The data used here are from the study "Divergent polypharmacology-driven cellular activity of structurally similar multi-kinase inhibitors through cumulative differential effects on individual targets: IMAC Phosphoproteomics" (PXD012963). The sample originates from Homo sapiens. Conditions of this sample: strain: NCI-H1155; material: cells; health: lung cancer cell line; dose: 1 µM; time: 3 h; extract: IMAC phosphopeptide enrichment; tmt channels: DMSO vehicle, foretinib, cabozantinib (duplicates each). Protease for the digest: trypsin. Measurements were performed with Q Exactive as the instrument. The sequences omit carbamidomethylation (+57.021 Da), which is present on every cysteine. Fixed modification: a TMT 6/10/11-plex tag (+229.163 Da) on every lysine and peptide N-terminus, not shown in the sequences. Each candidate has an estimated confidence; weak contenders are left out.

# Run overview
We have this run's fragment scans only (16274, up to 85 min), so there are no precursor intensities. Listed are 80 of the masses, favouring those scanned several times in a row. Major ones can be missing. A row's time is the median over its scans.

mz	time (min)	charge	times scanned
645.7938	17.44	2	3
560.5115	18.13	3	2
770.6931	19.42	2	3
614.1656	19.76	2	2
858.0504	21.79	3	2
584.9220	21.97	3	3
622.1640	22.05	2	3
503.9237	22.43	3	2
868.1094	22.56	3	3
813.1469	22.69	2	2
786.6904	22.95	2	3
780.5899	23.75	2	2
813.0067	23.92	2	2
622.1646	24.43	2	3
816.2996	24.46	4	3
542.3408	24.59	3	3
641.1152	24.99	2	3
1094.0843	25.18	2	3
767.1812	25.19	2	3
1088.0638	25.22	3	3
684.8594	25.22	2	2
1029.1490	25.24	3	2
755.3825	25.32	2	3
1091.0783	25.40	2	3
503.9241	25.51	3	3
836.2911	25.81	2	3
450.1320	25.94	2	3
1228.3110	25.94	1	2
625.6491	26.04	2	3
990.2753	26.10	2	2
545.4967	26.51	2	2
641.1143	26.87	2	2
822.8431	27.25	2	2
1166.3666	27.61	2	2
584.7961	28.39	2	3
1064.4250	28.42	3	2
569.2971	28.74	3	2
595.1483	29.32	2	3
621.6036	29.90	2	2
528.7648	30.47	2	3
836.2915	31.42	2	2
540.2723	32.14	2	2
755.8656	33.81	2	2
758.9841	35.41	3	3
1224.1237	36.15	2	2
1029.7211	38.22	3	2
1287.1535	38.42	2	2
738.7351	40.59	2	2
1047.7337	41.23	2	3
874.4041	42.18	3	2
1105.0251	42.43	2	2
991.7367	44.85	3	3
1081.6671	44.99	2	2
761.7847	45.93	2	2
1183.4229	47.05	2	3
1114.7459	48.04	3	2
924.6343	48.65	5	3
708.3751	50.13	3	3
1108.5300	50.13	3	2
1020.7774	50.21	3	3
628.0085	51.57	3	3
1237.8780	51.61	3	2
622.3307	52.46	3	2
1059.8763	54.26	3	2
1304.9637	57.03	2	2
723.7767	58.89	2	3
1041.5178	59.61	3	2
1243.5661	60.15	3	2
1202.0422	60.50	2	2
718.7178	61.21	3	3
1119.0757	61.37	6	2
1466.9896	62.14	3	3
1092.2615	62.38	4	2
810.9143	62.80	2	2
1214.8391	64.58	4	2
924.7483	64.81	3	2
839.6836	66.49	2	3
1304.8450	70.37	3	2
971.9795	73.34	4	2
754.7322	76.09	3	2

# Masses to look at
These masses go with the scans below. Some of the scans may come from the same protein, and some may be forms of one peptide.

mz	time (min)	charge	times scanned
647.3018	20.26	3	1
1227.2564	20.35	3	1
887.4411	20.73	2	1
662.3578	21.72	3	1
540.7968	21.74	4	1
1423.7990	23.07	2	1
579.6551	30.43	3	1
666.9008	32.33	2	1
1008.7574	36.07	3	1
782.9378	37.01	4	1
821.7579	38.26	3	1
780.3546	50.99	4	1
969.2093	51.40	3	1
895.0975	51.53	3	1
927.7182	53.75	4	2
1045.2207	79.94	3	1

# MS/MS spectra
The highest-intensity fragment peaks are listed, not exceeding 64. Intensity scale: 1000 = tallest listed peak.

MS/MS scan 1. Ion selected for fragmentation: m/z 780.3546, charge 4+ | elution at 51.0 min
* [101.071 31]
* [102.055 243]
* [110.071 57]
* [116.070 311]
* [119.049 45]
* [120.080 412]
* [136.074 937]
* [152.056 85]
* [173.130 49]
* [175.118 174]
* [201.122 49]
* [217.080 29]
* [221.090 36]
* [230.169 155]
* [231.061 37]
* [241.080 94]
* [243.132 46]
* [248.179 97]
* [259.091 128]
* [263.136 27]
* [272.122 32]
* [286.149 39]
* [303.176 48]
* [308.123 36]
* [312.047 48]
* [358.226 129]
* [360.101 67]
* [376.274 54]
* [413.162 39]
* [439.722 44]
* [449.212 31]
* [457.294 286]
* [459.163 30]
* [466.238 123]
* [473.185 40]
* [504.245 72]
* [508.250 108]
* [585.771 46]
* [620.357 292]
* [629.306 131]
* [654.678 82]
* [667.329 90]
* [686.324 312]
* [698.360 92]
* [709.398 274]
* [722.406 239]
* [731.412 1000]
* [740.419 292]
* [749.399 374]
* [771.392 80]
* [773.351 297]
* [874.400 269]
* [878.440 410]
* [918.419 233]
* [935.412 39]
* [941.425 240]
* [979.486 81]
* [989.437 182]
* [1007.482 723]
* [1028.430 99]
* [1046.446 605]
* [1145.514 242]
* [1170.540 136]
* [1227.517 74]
Marked peaks: Imm-Q 101.07 | Imm-E 102.06 | Imm-Y 136.07 | y1 175.12 | int SL 201.12 | int DT 217.08 | int YG 221.09 | intact tag 230.17 | int DD 231.06 | int EE-H2O 241.08 | int LE 243.13 | int EE 259.09 | int VY 263.14 | int VGD 272.12 | y2-NH3 286.15 | y2 303.18 | int YGS 308.12 | b1 358.23 | int EDD 360.10 | y3-NH3 449.21 | b2 457.29 | y3 466.24 | int LEDD 473.19 | b3 620.36 | y4 629.31 | y5 686.32 | b4 749.40 | y6 773.35 | y7 874.40 | b5 878.44 | a6 979.49 | b6 1007.48 | y9-H2O 1028.43 | y9 1046.45 | y10 1145.51 | b7 1170.54
Match: QVYEEEYGSSLEDDVVGDTSGYYQR selected as M+1 (very likely)

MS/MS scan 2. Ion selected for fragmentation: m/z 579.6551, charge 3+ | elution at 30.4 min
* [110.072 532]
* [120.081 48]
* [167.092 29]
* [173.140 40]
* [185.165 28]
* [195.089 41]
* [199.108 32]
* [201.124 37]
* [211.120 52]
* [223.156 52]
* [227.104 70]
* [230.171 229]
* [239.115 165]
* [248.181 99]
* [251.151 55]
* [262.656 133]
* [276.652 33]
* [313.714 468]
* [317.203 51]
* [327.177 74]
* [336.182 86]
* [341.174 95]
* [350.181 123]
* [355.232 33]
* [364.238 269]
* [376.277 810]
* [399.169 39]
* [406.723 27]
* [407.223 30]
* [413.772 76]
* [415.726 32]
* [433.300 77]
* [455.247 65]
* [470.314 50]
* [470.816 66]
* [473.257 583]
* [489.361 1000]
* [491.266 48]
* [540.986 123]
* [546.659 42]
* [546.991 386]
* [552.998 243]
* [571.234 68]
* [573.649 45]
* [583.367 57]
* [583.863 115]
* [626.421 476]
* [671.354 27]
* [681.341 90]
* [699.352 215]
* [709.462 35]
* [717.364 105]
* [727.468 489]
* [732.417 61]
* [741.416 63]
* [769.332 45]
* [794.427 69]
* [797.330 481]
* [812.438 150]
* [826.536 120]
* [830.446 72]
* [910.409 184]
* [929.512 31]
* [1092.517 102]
Marked peaks: Imm-H 110.07 | int PE-CO 199.11 | int VT 201.12 | int TH-CO 211.12 | int HL-CO 223.16 | int PE 227.10 | intact tag 230.17 | int TH 239.12 | int HL 251.15 | y3^2 313.71 | b1 317.20 | y4-H2O^2 355.23 | y4^2 364.24 | y1 376.28 | y5^2 413.77 | y6^2 470.31 | y6^2 M+1 470.82 | b3-H3PO4 473.26 | y2 489.36 | precursor-H3PO4^3 546.66 | precursor-H3PO4^3 M+1 546.99 | b3 571.23 | precursor-NH3^3 573.65 | y8^2 583.37 | y8^2 M+1 583.86 | y3 626.42 | b5-H3PO4 699.35 | y4-H2O 709.46 | y4 727.47 | a5 769.33 | b5 797.33 | b6-H3PO4 812.44 | y5 826.54 | b6 910.41 | b8-H2O 1092.52
Match: SSS[+79.9663]PELVTHLK selected as M+1 (likely); alternatively SS[+79.9663]SPELVTHLK selected as M+1 (long shot)
Same sequence; the site is what is uncertain.

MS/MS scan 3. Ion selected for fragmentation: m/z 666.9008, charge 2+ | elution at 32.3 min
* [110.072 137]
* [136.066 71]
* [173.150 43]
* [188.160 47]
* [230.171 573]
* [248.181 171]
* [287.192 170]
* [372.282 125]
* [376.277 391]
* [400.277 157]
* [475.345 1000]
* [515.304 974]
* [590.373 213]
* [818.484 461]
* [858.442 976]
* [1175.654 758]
Marked peaks: intact tag 230.17 | b1 287.19 | a2 372.28 | y1 376.28 | b2 400.28 | y2 475.35 | b3 515.30 | y3 590.37 | y5 818.48 | b6 858.44
Match: GLDVEDVK (near certain)

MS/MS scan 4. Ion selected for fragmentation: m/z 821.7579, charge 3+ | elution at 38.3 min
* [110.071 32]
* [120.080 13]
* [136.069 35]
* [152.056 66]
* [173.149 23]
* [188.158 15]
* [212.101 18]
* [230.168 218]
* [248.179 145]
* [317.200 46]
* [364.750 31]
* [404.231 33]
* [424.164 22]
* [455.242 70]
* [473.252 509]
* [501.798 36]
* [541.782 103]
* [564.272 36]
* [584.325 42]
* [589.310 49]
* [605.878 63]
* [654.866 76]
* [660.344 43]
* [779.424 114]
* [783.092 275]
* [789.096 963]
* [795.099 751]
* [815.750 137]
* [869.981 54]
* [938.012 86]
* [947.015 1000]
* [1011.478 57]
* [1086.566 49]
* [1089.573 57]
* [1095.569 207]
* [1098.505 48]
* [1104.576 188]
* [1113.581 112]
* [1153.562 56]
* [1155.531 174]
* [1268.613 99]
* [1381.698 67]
Marked peaks: intact tag 230.17 | b1 317.20 | b2 404.23 | b3-H3PO4 473.25 | b6^2 541.78 | y6 564.27 | b8-H3PO4^2 605.88 | b8^2 654.87 | precursor-H3PO4^3 789.10 | precursor-H2O^3 815.75 | y16^2 869.98 | y18-H2O^2 938.01 | y18^2 947.02 | y11 1011.48 | y12 1098.51 | y13 1155.53 | y14 1268.61 | y15 1381.70
Match: SSS[+79.9663]PGKLLGSGYGGLTGGSSR (near certain)

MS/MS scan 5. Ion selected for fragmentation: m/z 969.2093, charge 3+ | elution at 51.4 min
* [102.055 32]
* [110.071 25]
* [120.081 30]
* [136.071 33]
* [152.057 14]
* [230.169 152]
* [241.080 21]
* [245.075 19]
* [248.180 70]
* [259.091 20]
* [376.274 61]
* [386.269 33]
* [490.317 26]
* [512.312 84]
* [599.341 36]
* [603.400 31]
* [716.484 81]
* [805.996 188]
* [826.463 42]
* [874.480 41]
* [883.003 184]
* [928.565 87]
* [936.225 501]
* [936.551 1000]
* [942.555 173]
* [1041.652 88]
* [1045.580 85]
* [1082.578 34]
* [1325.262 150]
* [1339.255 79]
Marked peaks: Imm-E 102.06 | intact tag 230.17 | y1 376.27 | b1 386.27 | y2 490.32 | b3-H3PO4 512.31 | b4-H3PO4 599.34 | y3 603.40 | y4 716.48 | y10^2 806.00 | b12^2 874.48 | b13-H3PO4^2 883.00 | y6 928.57 | y7 1041.65 | b16-H3PO4^2 1045.58 | b9-H3PO4 1082.58
Match: RGS[+79.9663]SPGSLEIPKDLPDILNK selected as M+2 (toss-up); alternatively RGSS[+79.9663]PGSLEIPKDLPDILNK selected as M+2 (toss-up); alternatively RGSSPGS[+79.9663]LEIPKDLPDILNK selected as M+2 (long shot)
Same sequence; the site is what is uncertain.

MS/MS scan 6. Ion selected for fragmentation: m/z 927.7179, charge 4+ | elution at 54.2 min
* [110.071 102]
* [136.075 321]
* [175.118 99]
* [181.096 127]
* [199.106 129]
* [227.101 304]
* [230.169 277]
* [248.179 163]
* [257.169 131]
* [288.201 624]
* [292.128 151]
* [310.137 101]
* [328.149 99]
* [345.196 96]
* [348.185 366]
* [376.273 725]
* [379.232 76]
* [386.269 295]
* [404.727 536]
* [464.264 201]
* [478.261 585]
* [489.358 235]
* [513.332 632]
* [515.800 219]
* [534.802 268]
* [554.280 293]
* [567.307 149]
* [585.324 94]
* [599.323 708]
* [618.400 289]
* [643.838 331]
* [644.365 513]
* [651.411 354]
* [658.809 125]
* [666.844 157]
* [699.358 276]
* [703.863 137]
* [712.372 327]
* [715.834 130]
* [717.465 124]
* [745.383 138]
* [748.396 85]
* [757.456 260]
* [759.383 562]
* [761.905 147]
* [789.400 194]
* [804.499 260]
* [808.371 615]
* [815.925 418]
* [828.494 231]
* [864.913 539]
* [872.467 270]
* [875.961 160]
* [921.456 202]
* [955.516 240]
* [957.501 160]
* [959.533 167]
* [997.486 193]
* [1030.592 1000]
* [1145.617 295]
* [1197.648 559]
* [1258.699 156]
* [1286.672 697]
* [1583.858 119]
Marked peaks: Imm-H 110.07 | Imm-Y 136.08 | int PT-H2O 181.10 | int PT 199.11 | intact tag 230.17 | y2^2 257.17 | int YQ 292.13 | int PTE-H2O 310.14 | int PTE 328.15 | y1 376.27 | y4^2 379.23 | b1 386.27 | y2 513.33 | y9^2 643.84 | y3 644.37 | b4-H3PO4 651.41 | b9^2 658.81 | b10-H3PO4^2 666.84 | y10-NH3^2 699.36 | b10^2 715.83 | y4 757.46 | b12-H3PO4^2 759.38 | y11^2 789.40 | b12^2 808.37 | b13-H3PO4^2 815.93 | y5 828.49 | b13^2 864.91 | b14-H3PO4^2 872.47 | b14^2 921.46 | y6 959.53 | y9 1286.67
Match: RPVS[+79.9663]PYSGYNGQLLTSVYQPTEMALMHK selected as M+2 (likely); alternatively RPVSPYS[+79.9663]GYNGQLLTSVYQPTEMALMHK selected as M+2 (long shot)
Same sequence; the site is what is uncertain.

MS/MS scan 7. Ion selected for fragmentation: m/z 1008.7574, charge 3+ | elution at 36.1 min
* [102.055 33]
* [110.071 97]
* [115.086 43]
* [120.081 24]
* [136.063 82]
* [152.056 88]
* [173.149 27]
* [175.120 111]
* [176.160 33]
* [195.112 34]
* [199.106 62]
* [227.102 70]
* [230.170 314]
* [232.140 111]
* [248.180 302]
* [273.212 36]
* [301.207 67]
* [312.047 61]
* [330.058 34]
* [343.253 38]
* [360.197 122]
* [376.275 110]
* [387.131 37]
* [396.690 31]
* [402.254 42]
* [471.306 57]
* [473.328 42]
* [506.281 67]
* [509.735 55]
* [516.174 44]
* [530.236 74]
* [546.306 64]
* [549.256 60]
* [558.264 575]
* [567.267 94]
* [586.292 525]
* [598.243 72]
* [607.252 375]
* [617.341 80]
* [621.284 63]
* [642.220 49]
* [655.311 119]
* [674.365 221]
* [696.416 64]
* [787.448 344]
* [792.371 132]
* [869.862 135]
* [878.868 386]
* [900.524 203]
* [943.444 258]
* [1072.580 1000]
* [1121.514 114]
Marked peaks: Imm-E 102.06 | Imm-H 110.07 | y1 175.12 | int PP 195.11 | int PE-CO 199.11 | int PE 227.10 | intact tag 230.17 | y2 232.14 | a1 273.21 | b1 301.21 | y3 360.20 | int PEC 387.13 | y7-H3PO4^2 396.69 | b2 402.25 | y9-H3PO4^2 509.74 | int PECE 516.17 | b4 546.31 | y10-H3PO4^2 558.26 | y5 586.29 | y10-H2O^2 598.24 | y10^2 607.25 | b5 617.34 | y6-H3PO4 655.31 | b6 674.37 | b7 787.45 | y7-H3PO4 792.37 | b8 900.52 | b10 1072.58
Match: ATGSAGLLGDPECEGS[+79.9663]PPEHS[+79.9663]PEQGR (near certain)

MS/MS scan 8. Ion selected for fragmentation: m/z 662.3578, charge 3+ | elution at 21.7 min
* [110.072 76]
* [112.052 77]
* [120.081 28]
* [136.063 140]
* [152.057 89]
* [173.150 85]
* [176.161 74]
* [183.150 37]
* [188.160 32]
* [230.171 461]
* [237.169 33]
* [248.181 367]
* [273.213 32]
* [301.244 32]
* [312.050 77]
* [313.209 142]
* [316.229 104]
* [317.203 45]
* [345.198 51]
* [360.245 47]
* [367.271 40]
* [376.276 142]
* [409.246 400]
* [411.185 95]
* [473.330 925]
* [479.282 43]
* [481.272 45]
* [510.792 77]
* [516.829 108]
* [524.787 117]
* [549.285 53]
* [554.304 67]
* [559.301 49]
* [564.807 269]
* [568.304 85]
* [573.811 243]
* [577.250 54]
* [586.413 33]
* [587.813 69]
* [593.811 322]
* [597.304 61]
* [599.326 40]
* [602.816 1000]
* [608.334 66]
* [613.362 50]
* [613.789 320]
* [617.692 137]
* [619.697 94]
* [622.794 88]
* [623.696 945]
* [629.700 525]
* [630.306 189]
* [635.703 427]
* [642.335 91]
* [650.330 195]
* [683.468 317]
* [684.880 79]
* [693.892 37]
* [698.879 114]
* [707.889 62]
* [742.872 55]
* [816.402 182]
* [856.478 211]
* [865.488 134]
Marked peaks: intact tag 230.17 | y2^2 237.17 | a1 317.20 | b1 345.20 | y1 376.28 | b3^2 409.25 | y2 473.33 | b5^2 481.27 | b6^2 524.79 | b7-H2O^2 559.30 | b7^2 568.30 | y3 586.41 | b8-H3PO4^2 602.82 | precursor-H3PO4^3 629.70 | y4 683.47 | b10-H3PO4^2 707.89
Match: DKDSGSSS[+79.9663]PLPK (likely); alternatively DKDSGSS[+79.9663]SPLPK (long shot)
Same sequence; the site is what is uncertain.

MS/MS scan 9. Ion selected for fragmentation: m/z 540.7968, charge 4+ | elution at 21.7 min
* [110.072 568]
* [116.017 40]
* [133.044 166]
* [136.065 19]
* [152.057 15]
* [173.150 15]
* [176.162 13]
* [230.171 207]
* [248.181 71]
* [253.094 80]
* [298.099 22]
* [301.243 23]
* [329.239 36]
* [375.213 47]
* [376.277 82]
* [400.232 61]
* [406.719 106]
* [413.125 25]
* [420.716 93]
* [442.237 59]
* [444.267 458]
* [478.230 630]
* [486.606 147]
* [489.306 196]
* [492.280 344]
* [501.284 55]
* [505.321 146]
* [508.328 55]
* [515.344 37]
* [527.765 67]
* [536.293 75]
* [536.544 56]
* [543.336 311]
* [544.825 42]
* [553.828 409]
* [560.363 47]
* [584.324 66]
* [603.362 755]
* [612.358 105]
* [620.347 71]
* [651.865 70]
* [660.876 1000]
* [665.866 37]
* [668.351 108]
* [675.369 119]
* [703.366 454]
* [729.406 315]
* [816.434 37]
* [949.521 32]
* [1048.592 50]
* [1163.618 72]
Marked peaks: Imm-H 110.07 | Imm-C(cam) 133.04 | intact tag 230.17 | int HD 253.09 | int CH 298.10 | a1 301.24 | b1 329.24 | y1 376.28 | int CHD 413.13 | b5^2 420.72 | b2 444.27 | b6^2 478.23 | y8^3 486.61 | y4^2 489.31 | y2 505.32 | a3 515.34 | b7^2 527.77 | precursor-H2O^4 536.29 | precursor-NH3^4 536.54 | b3 543.34 | y5-H2O^2 544.83 | y5^2 553.83 | y6^2 603.36 | y3 620.35 | y7-H2O^2 651.87 | y7^2 660.88 | a4 675.37 | b4 703.37 | y8^2 729.41
Match: VDVCHDVEKDEK (near certain)

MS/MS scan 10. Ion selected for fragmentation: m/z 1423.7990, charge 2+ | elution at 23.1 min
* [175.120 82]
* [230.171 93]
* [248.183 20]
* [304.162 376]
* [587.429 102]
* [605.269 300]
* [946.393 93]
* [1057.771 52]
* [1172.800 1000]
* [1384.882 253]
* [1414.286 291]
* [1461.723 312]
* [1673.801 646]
Marked peaks: y1 175.12 | intact tag 230.17 | y2 304.16 | b1 587.43 | y4 605.27 | y7 946.39 | b3 1057.77 | b4 1172.80 | b6 1384.88 | precursor-H2O^2 1414.29 | y10 1461.72 | y12 1673.80
Match: KIKDPDASKPEDWDER selected as M+1 (near certain)

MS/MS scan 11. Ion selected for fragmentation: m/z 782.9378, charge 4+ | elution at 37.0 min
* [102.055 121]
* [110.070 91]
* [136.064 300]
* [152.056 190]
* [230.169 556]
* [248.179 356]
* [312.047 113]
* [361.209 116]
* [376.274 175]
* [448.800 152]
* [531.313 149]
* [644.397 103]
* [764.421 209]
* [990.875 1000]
Marked peaks: Imm-E 102.06 | intact tag 230.17 | b1 361.21 | y1 376.27 | y3^2 448.80 | b3 531.31 | b4 644.40 | y10^2 764.42
Match: MAVLN[+0.9840]EQVKEAEGSSAEYKK (toss-up); alternatively MAVLNEQVKEAEGSSAEYKK selected as M+1 (long shot); alternatively MAVLNEQ[+0.9840]VKEAEGSSAEYKK (long shot)
The 1 Da shift has two readings: isotope or deamidation.

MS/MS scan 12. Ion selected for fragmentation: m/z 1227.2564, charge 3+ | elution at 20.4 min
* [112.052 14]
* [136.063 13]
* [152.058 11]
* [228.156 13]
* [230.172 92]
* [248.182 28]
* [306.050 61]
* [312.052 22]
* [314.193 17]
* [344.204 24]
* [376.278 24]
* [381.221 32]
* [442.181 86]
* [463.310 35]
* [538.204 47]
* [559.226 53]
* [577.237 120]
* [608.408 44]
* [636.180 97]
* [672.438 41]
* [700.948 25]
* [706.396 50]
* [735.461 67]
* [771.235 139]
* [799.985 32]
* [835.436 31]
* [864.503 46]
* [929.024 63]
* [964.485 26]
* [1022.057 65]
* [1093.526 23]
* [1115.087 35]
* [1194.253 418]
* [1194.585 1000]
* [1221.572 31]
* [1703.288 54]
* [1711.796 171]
Marked peaks: intact tag 230.17 | y1 376.28 | y2 463.31 | b5^2 608.41 | b6^2 672.44 | b7^2 700.95 | y5 706.40 | b8-H3PO4^2 735.46 | b9-H3PO4^2 799.99 | y6 835.44 | b10-H3PO4^2 864.50 | b11-H3PO4^2 929.02 | y7 964.49 | b13-H3PO4^2 1022.06 | y8 1093.53 | b15-H3PO4^2 1115.09
Match: AKKAEQGS[+79.9663]EEEGEGEEEEEEGGESK selected as M+2 (near certain)

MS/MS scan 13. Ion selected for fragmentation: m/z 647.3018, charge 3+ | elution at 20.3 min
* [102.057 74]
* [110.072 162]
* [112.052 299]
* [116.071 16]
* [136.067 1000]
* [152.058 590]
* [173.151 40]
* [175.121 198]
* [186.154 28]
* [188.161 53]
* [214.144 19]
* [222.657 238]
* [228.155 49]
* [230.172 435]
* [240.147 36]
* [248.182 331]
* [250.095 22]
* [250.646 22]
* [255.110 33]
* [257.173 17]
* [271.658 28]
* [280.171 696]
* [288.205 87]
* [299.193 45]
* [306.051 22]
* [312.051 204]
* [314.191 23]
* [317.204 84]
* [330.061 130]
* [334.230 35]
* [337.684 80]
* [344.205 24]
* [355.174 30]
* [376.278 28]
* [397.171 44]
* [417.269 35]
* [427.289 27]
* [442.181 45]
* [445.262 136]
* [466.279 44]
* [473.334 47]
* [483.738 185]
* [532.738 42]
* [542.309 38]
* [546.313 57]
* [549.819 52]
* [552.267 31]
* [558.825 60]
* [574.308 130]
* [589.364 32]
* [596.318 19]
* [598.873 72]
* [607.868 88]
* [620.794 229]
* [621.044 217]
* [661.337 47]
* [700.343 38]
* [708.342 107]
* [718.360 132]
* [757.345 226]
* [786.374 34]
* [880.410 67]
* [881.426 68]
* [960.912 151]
Marked peaks: Imm-E 102.06 | y1 175.12 | intact tag 230.17 | b1 317.20 | a3 417.27 | b3 445.26 | b4 542.31 | b11^2 718.36
Match: SGAPLS[+79.9663]EARRTS[+79.9663]YR (long shot); alternatively SGAPLS[+79.9663]EARRT[+79.9663]SYR (long shot); alternatively SGAPLSEARRTS[+79.9663]Y[+79.9663]R (long shot); alternatively SGAPLS[+79.9663]EARRTSY[+79.9663]R (long shot)
Same sequence; the site is what is uncertain.

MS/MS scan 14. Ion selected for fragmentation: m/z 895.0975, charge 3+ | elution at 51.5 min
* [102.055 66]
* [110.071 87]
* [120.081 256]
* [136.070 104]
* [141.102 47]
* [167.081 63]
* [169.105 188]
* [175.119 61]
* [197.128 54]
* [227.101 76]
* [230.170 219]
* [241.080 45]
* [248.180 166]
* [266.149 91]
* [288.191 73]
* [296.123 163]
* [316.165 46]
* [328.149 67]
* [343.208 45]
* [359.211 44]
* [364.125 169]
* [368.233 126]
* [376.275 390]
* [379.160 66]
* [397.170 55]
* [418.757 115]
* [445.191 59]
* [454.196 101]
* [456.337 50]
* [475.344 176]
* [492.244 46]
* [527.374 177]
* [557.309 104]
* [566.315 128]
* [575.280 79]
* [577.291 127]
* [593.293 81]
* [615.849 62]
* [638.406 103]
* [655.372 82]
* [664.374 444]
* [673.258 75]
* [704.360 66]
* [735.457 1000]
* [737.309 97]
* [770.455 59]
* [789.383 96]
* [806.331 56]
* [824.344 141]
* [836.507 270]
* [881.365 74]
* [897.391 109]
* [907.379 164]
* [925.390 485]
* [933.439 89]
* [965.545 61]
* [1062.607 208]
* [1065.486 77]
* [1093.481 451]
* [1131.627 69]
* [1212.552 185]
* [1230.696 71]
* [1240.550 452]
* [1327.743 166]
Marked peaks: Imm-E 102.06 | Imm-F 120.08 | int PV 197.13 | int PE 227.10 | intact tag 230.17 | int PAF 316.17 | int PET 328.15 | b1 359.21 | int PVS[+79.9663] 364.13 | y4^2 368.23 | y1 376.28 | y5^2 418.76 | y2 475.34 | y8-H3PO4^2 566.32 | y9-H3PO4^2 615.85 | y3 638.41 | y10-H3PO4^2 664.37 | y10-H2O^2 704.36 | y4 735.46 | y5 836.51 | y6 965.55 | y7 1062.61 | y8-H3PO4 1131.63 | y9-H3PO4 1230.70 | y10-H3PO4 1327.74
Match: ESM[+15.9949]CSTPAFPVS[+79.9663]PETPYVK selected as M+2 (very likely)

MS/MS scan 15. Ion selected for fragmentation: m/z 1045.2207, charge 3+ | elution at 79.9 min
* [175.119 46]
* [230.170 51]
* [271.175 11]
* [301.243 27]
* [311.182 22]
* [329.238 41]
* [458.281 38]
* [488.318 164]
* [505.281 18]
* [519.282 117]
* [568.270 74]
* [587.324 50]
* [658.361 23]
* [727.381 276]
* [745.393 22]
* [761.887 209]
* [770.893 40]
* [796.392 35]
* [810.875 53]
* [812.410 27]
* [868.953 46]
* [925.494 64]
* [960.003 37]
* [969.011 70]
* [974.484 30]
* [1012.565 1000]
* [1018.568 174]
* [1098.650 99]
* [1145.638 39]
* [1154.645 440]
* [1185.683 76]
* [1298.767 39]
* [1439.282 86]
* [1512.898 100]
Marked peaks: y1 175.12 | intact tag 230.17 | y2-NH3 271.18 | a1 301.24 | int PGR 311.18 | b1 329.24 | b2 458.28 | y4 488.32 | b8-H3PO4^2 519.28 | b8^2 568.27 | b3 587.32 | b4 658.36 | b5-H3PO4 727.38 | b13-H3PO4^2 761.89 | b13^2 810.88 | b14-H3PO4^2 812.41 | b15-H3PO4^2 868.95 | b16-H3PO4^2 925.49 | b17-H3PO4^2 969.01 | b16^2 974.48 | y10 1098.65 | y22-H2O^2 1145.64 | y22^2 1154.65 | y11 1185.68 | y12 1298.77 | y14 1512.90
Match: VEEAS[+79.9663]PGRPSSVDTLLSPTALIDSILR selected as M+1 (near certain)

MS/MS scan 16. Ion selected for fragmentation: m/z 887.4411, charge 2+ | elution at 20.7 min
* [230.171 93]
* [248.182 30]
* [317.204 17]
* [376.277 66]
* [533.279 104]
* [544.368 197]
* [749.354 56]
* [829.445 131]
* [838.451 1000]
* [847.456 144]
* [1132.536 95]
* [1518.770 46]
Marked peaks: intact tag 230.17 | b1 317.20 | y1 376.28 | b3 533.28 | y3 544.37 | b5 749.35 | precursor-H3PO4^2 838.45 | b9-H3PO4 1132.54
Match: STDSEVSQS[+79.9663]PAK (likely); alternatively STDSEVS[+79.9663]QSPAK (long shot)
Same sequence; the site is what is uncertain.

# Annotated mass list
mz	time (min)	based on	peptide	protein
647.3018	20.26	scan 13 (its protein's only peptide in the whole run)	SGAPLS[+79.9663]EARRTS[+79.9663]YR (only a guess)	C8orf82, if the peptide is right (rests on one peptide)
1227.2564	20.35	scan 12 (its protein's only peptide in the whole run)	AKKAEQGS[+79.9663]EEEGEGEEEEEEGGESK selected as M+2	ABCF1 (rests on one peptide)
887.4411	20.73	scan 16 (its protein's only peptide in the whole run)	STDSEVSQS[+79.9663]PAK (site uncertain)	CNOT3 (rests on one peptide)
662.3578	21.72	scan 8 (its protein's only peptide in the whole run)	DKDSGSSS[+79.9663]PLPK (site uncertain)	GLCCI1 (rests on one peptide)
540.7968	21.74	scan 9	VDVCHDVEKDEK	DDX5
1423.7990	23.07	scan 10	KIKDPDASKPEDWDER selected as M+1	CALR
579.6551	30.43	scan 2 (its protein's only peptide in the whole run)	SSS[+79.9663]PELVTHLK selected as M+1 (site uncertain)	ARHGAP1 (rests on one peptide)
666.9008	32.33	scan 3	GLDVEDVK	DDX5 (or a close relative)
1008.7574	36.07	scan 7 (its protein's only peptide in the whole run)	ATGSAGLLGDPECEGS[+79.9663]PPEHS[+79.9663]PEQGR	ARFGEF3 (rests on one peptide)
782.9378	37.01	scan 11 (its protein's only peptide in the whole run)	MAVLN[+0.9840]EQVKEAEGSSAEYKK (uncertain)	NASP (rests on one peptide)
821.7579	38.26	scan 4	SSS[+79.9663]PGKLLGSGYGGLTGGSSR	CLASP1
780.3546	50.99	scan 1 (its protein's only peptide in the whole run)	QVYEEEYGSSLEDDVVGDTSGYYQR selected as M+1	ANXA5 (rests on one peptide)
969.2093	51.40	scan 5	RGS[+79.9663]SPGSLEIPKDLPDILNK selected as M+2 (site uncertain)	RALGAPA1
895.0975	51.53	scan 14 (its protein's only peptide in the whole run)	ESM[+15.9949]CSTPAFPVS[+79.9663]PETPYVK selected as M+2	TNS3 (rests on one peptide)
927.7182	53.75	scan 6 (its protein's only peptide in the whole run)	RPVS[+79.9663]PYSGYNGQLLTSVYQPTEMALMHK selected as M+2 (site uncertain)	GPRC5C (rests on one peptide)
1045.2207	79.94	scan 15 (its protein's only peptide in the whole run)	VEEAS[+79.9663]PGRPSSVDTLLSPTALIDSILR selected as M+1	HSF1 (rests on one peptide)

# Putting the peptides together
- Scans 3 and 9: 2 peptides of Probable ATP-dependent RNA helicase DDX5 (DDX5, P17844). These scans cover residues 317-328 and 404-411 of its 614 residues. 1 of the peptides could also come from a close relative.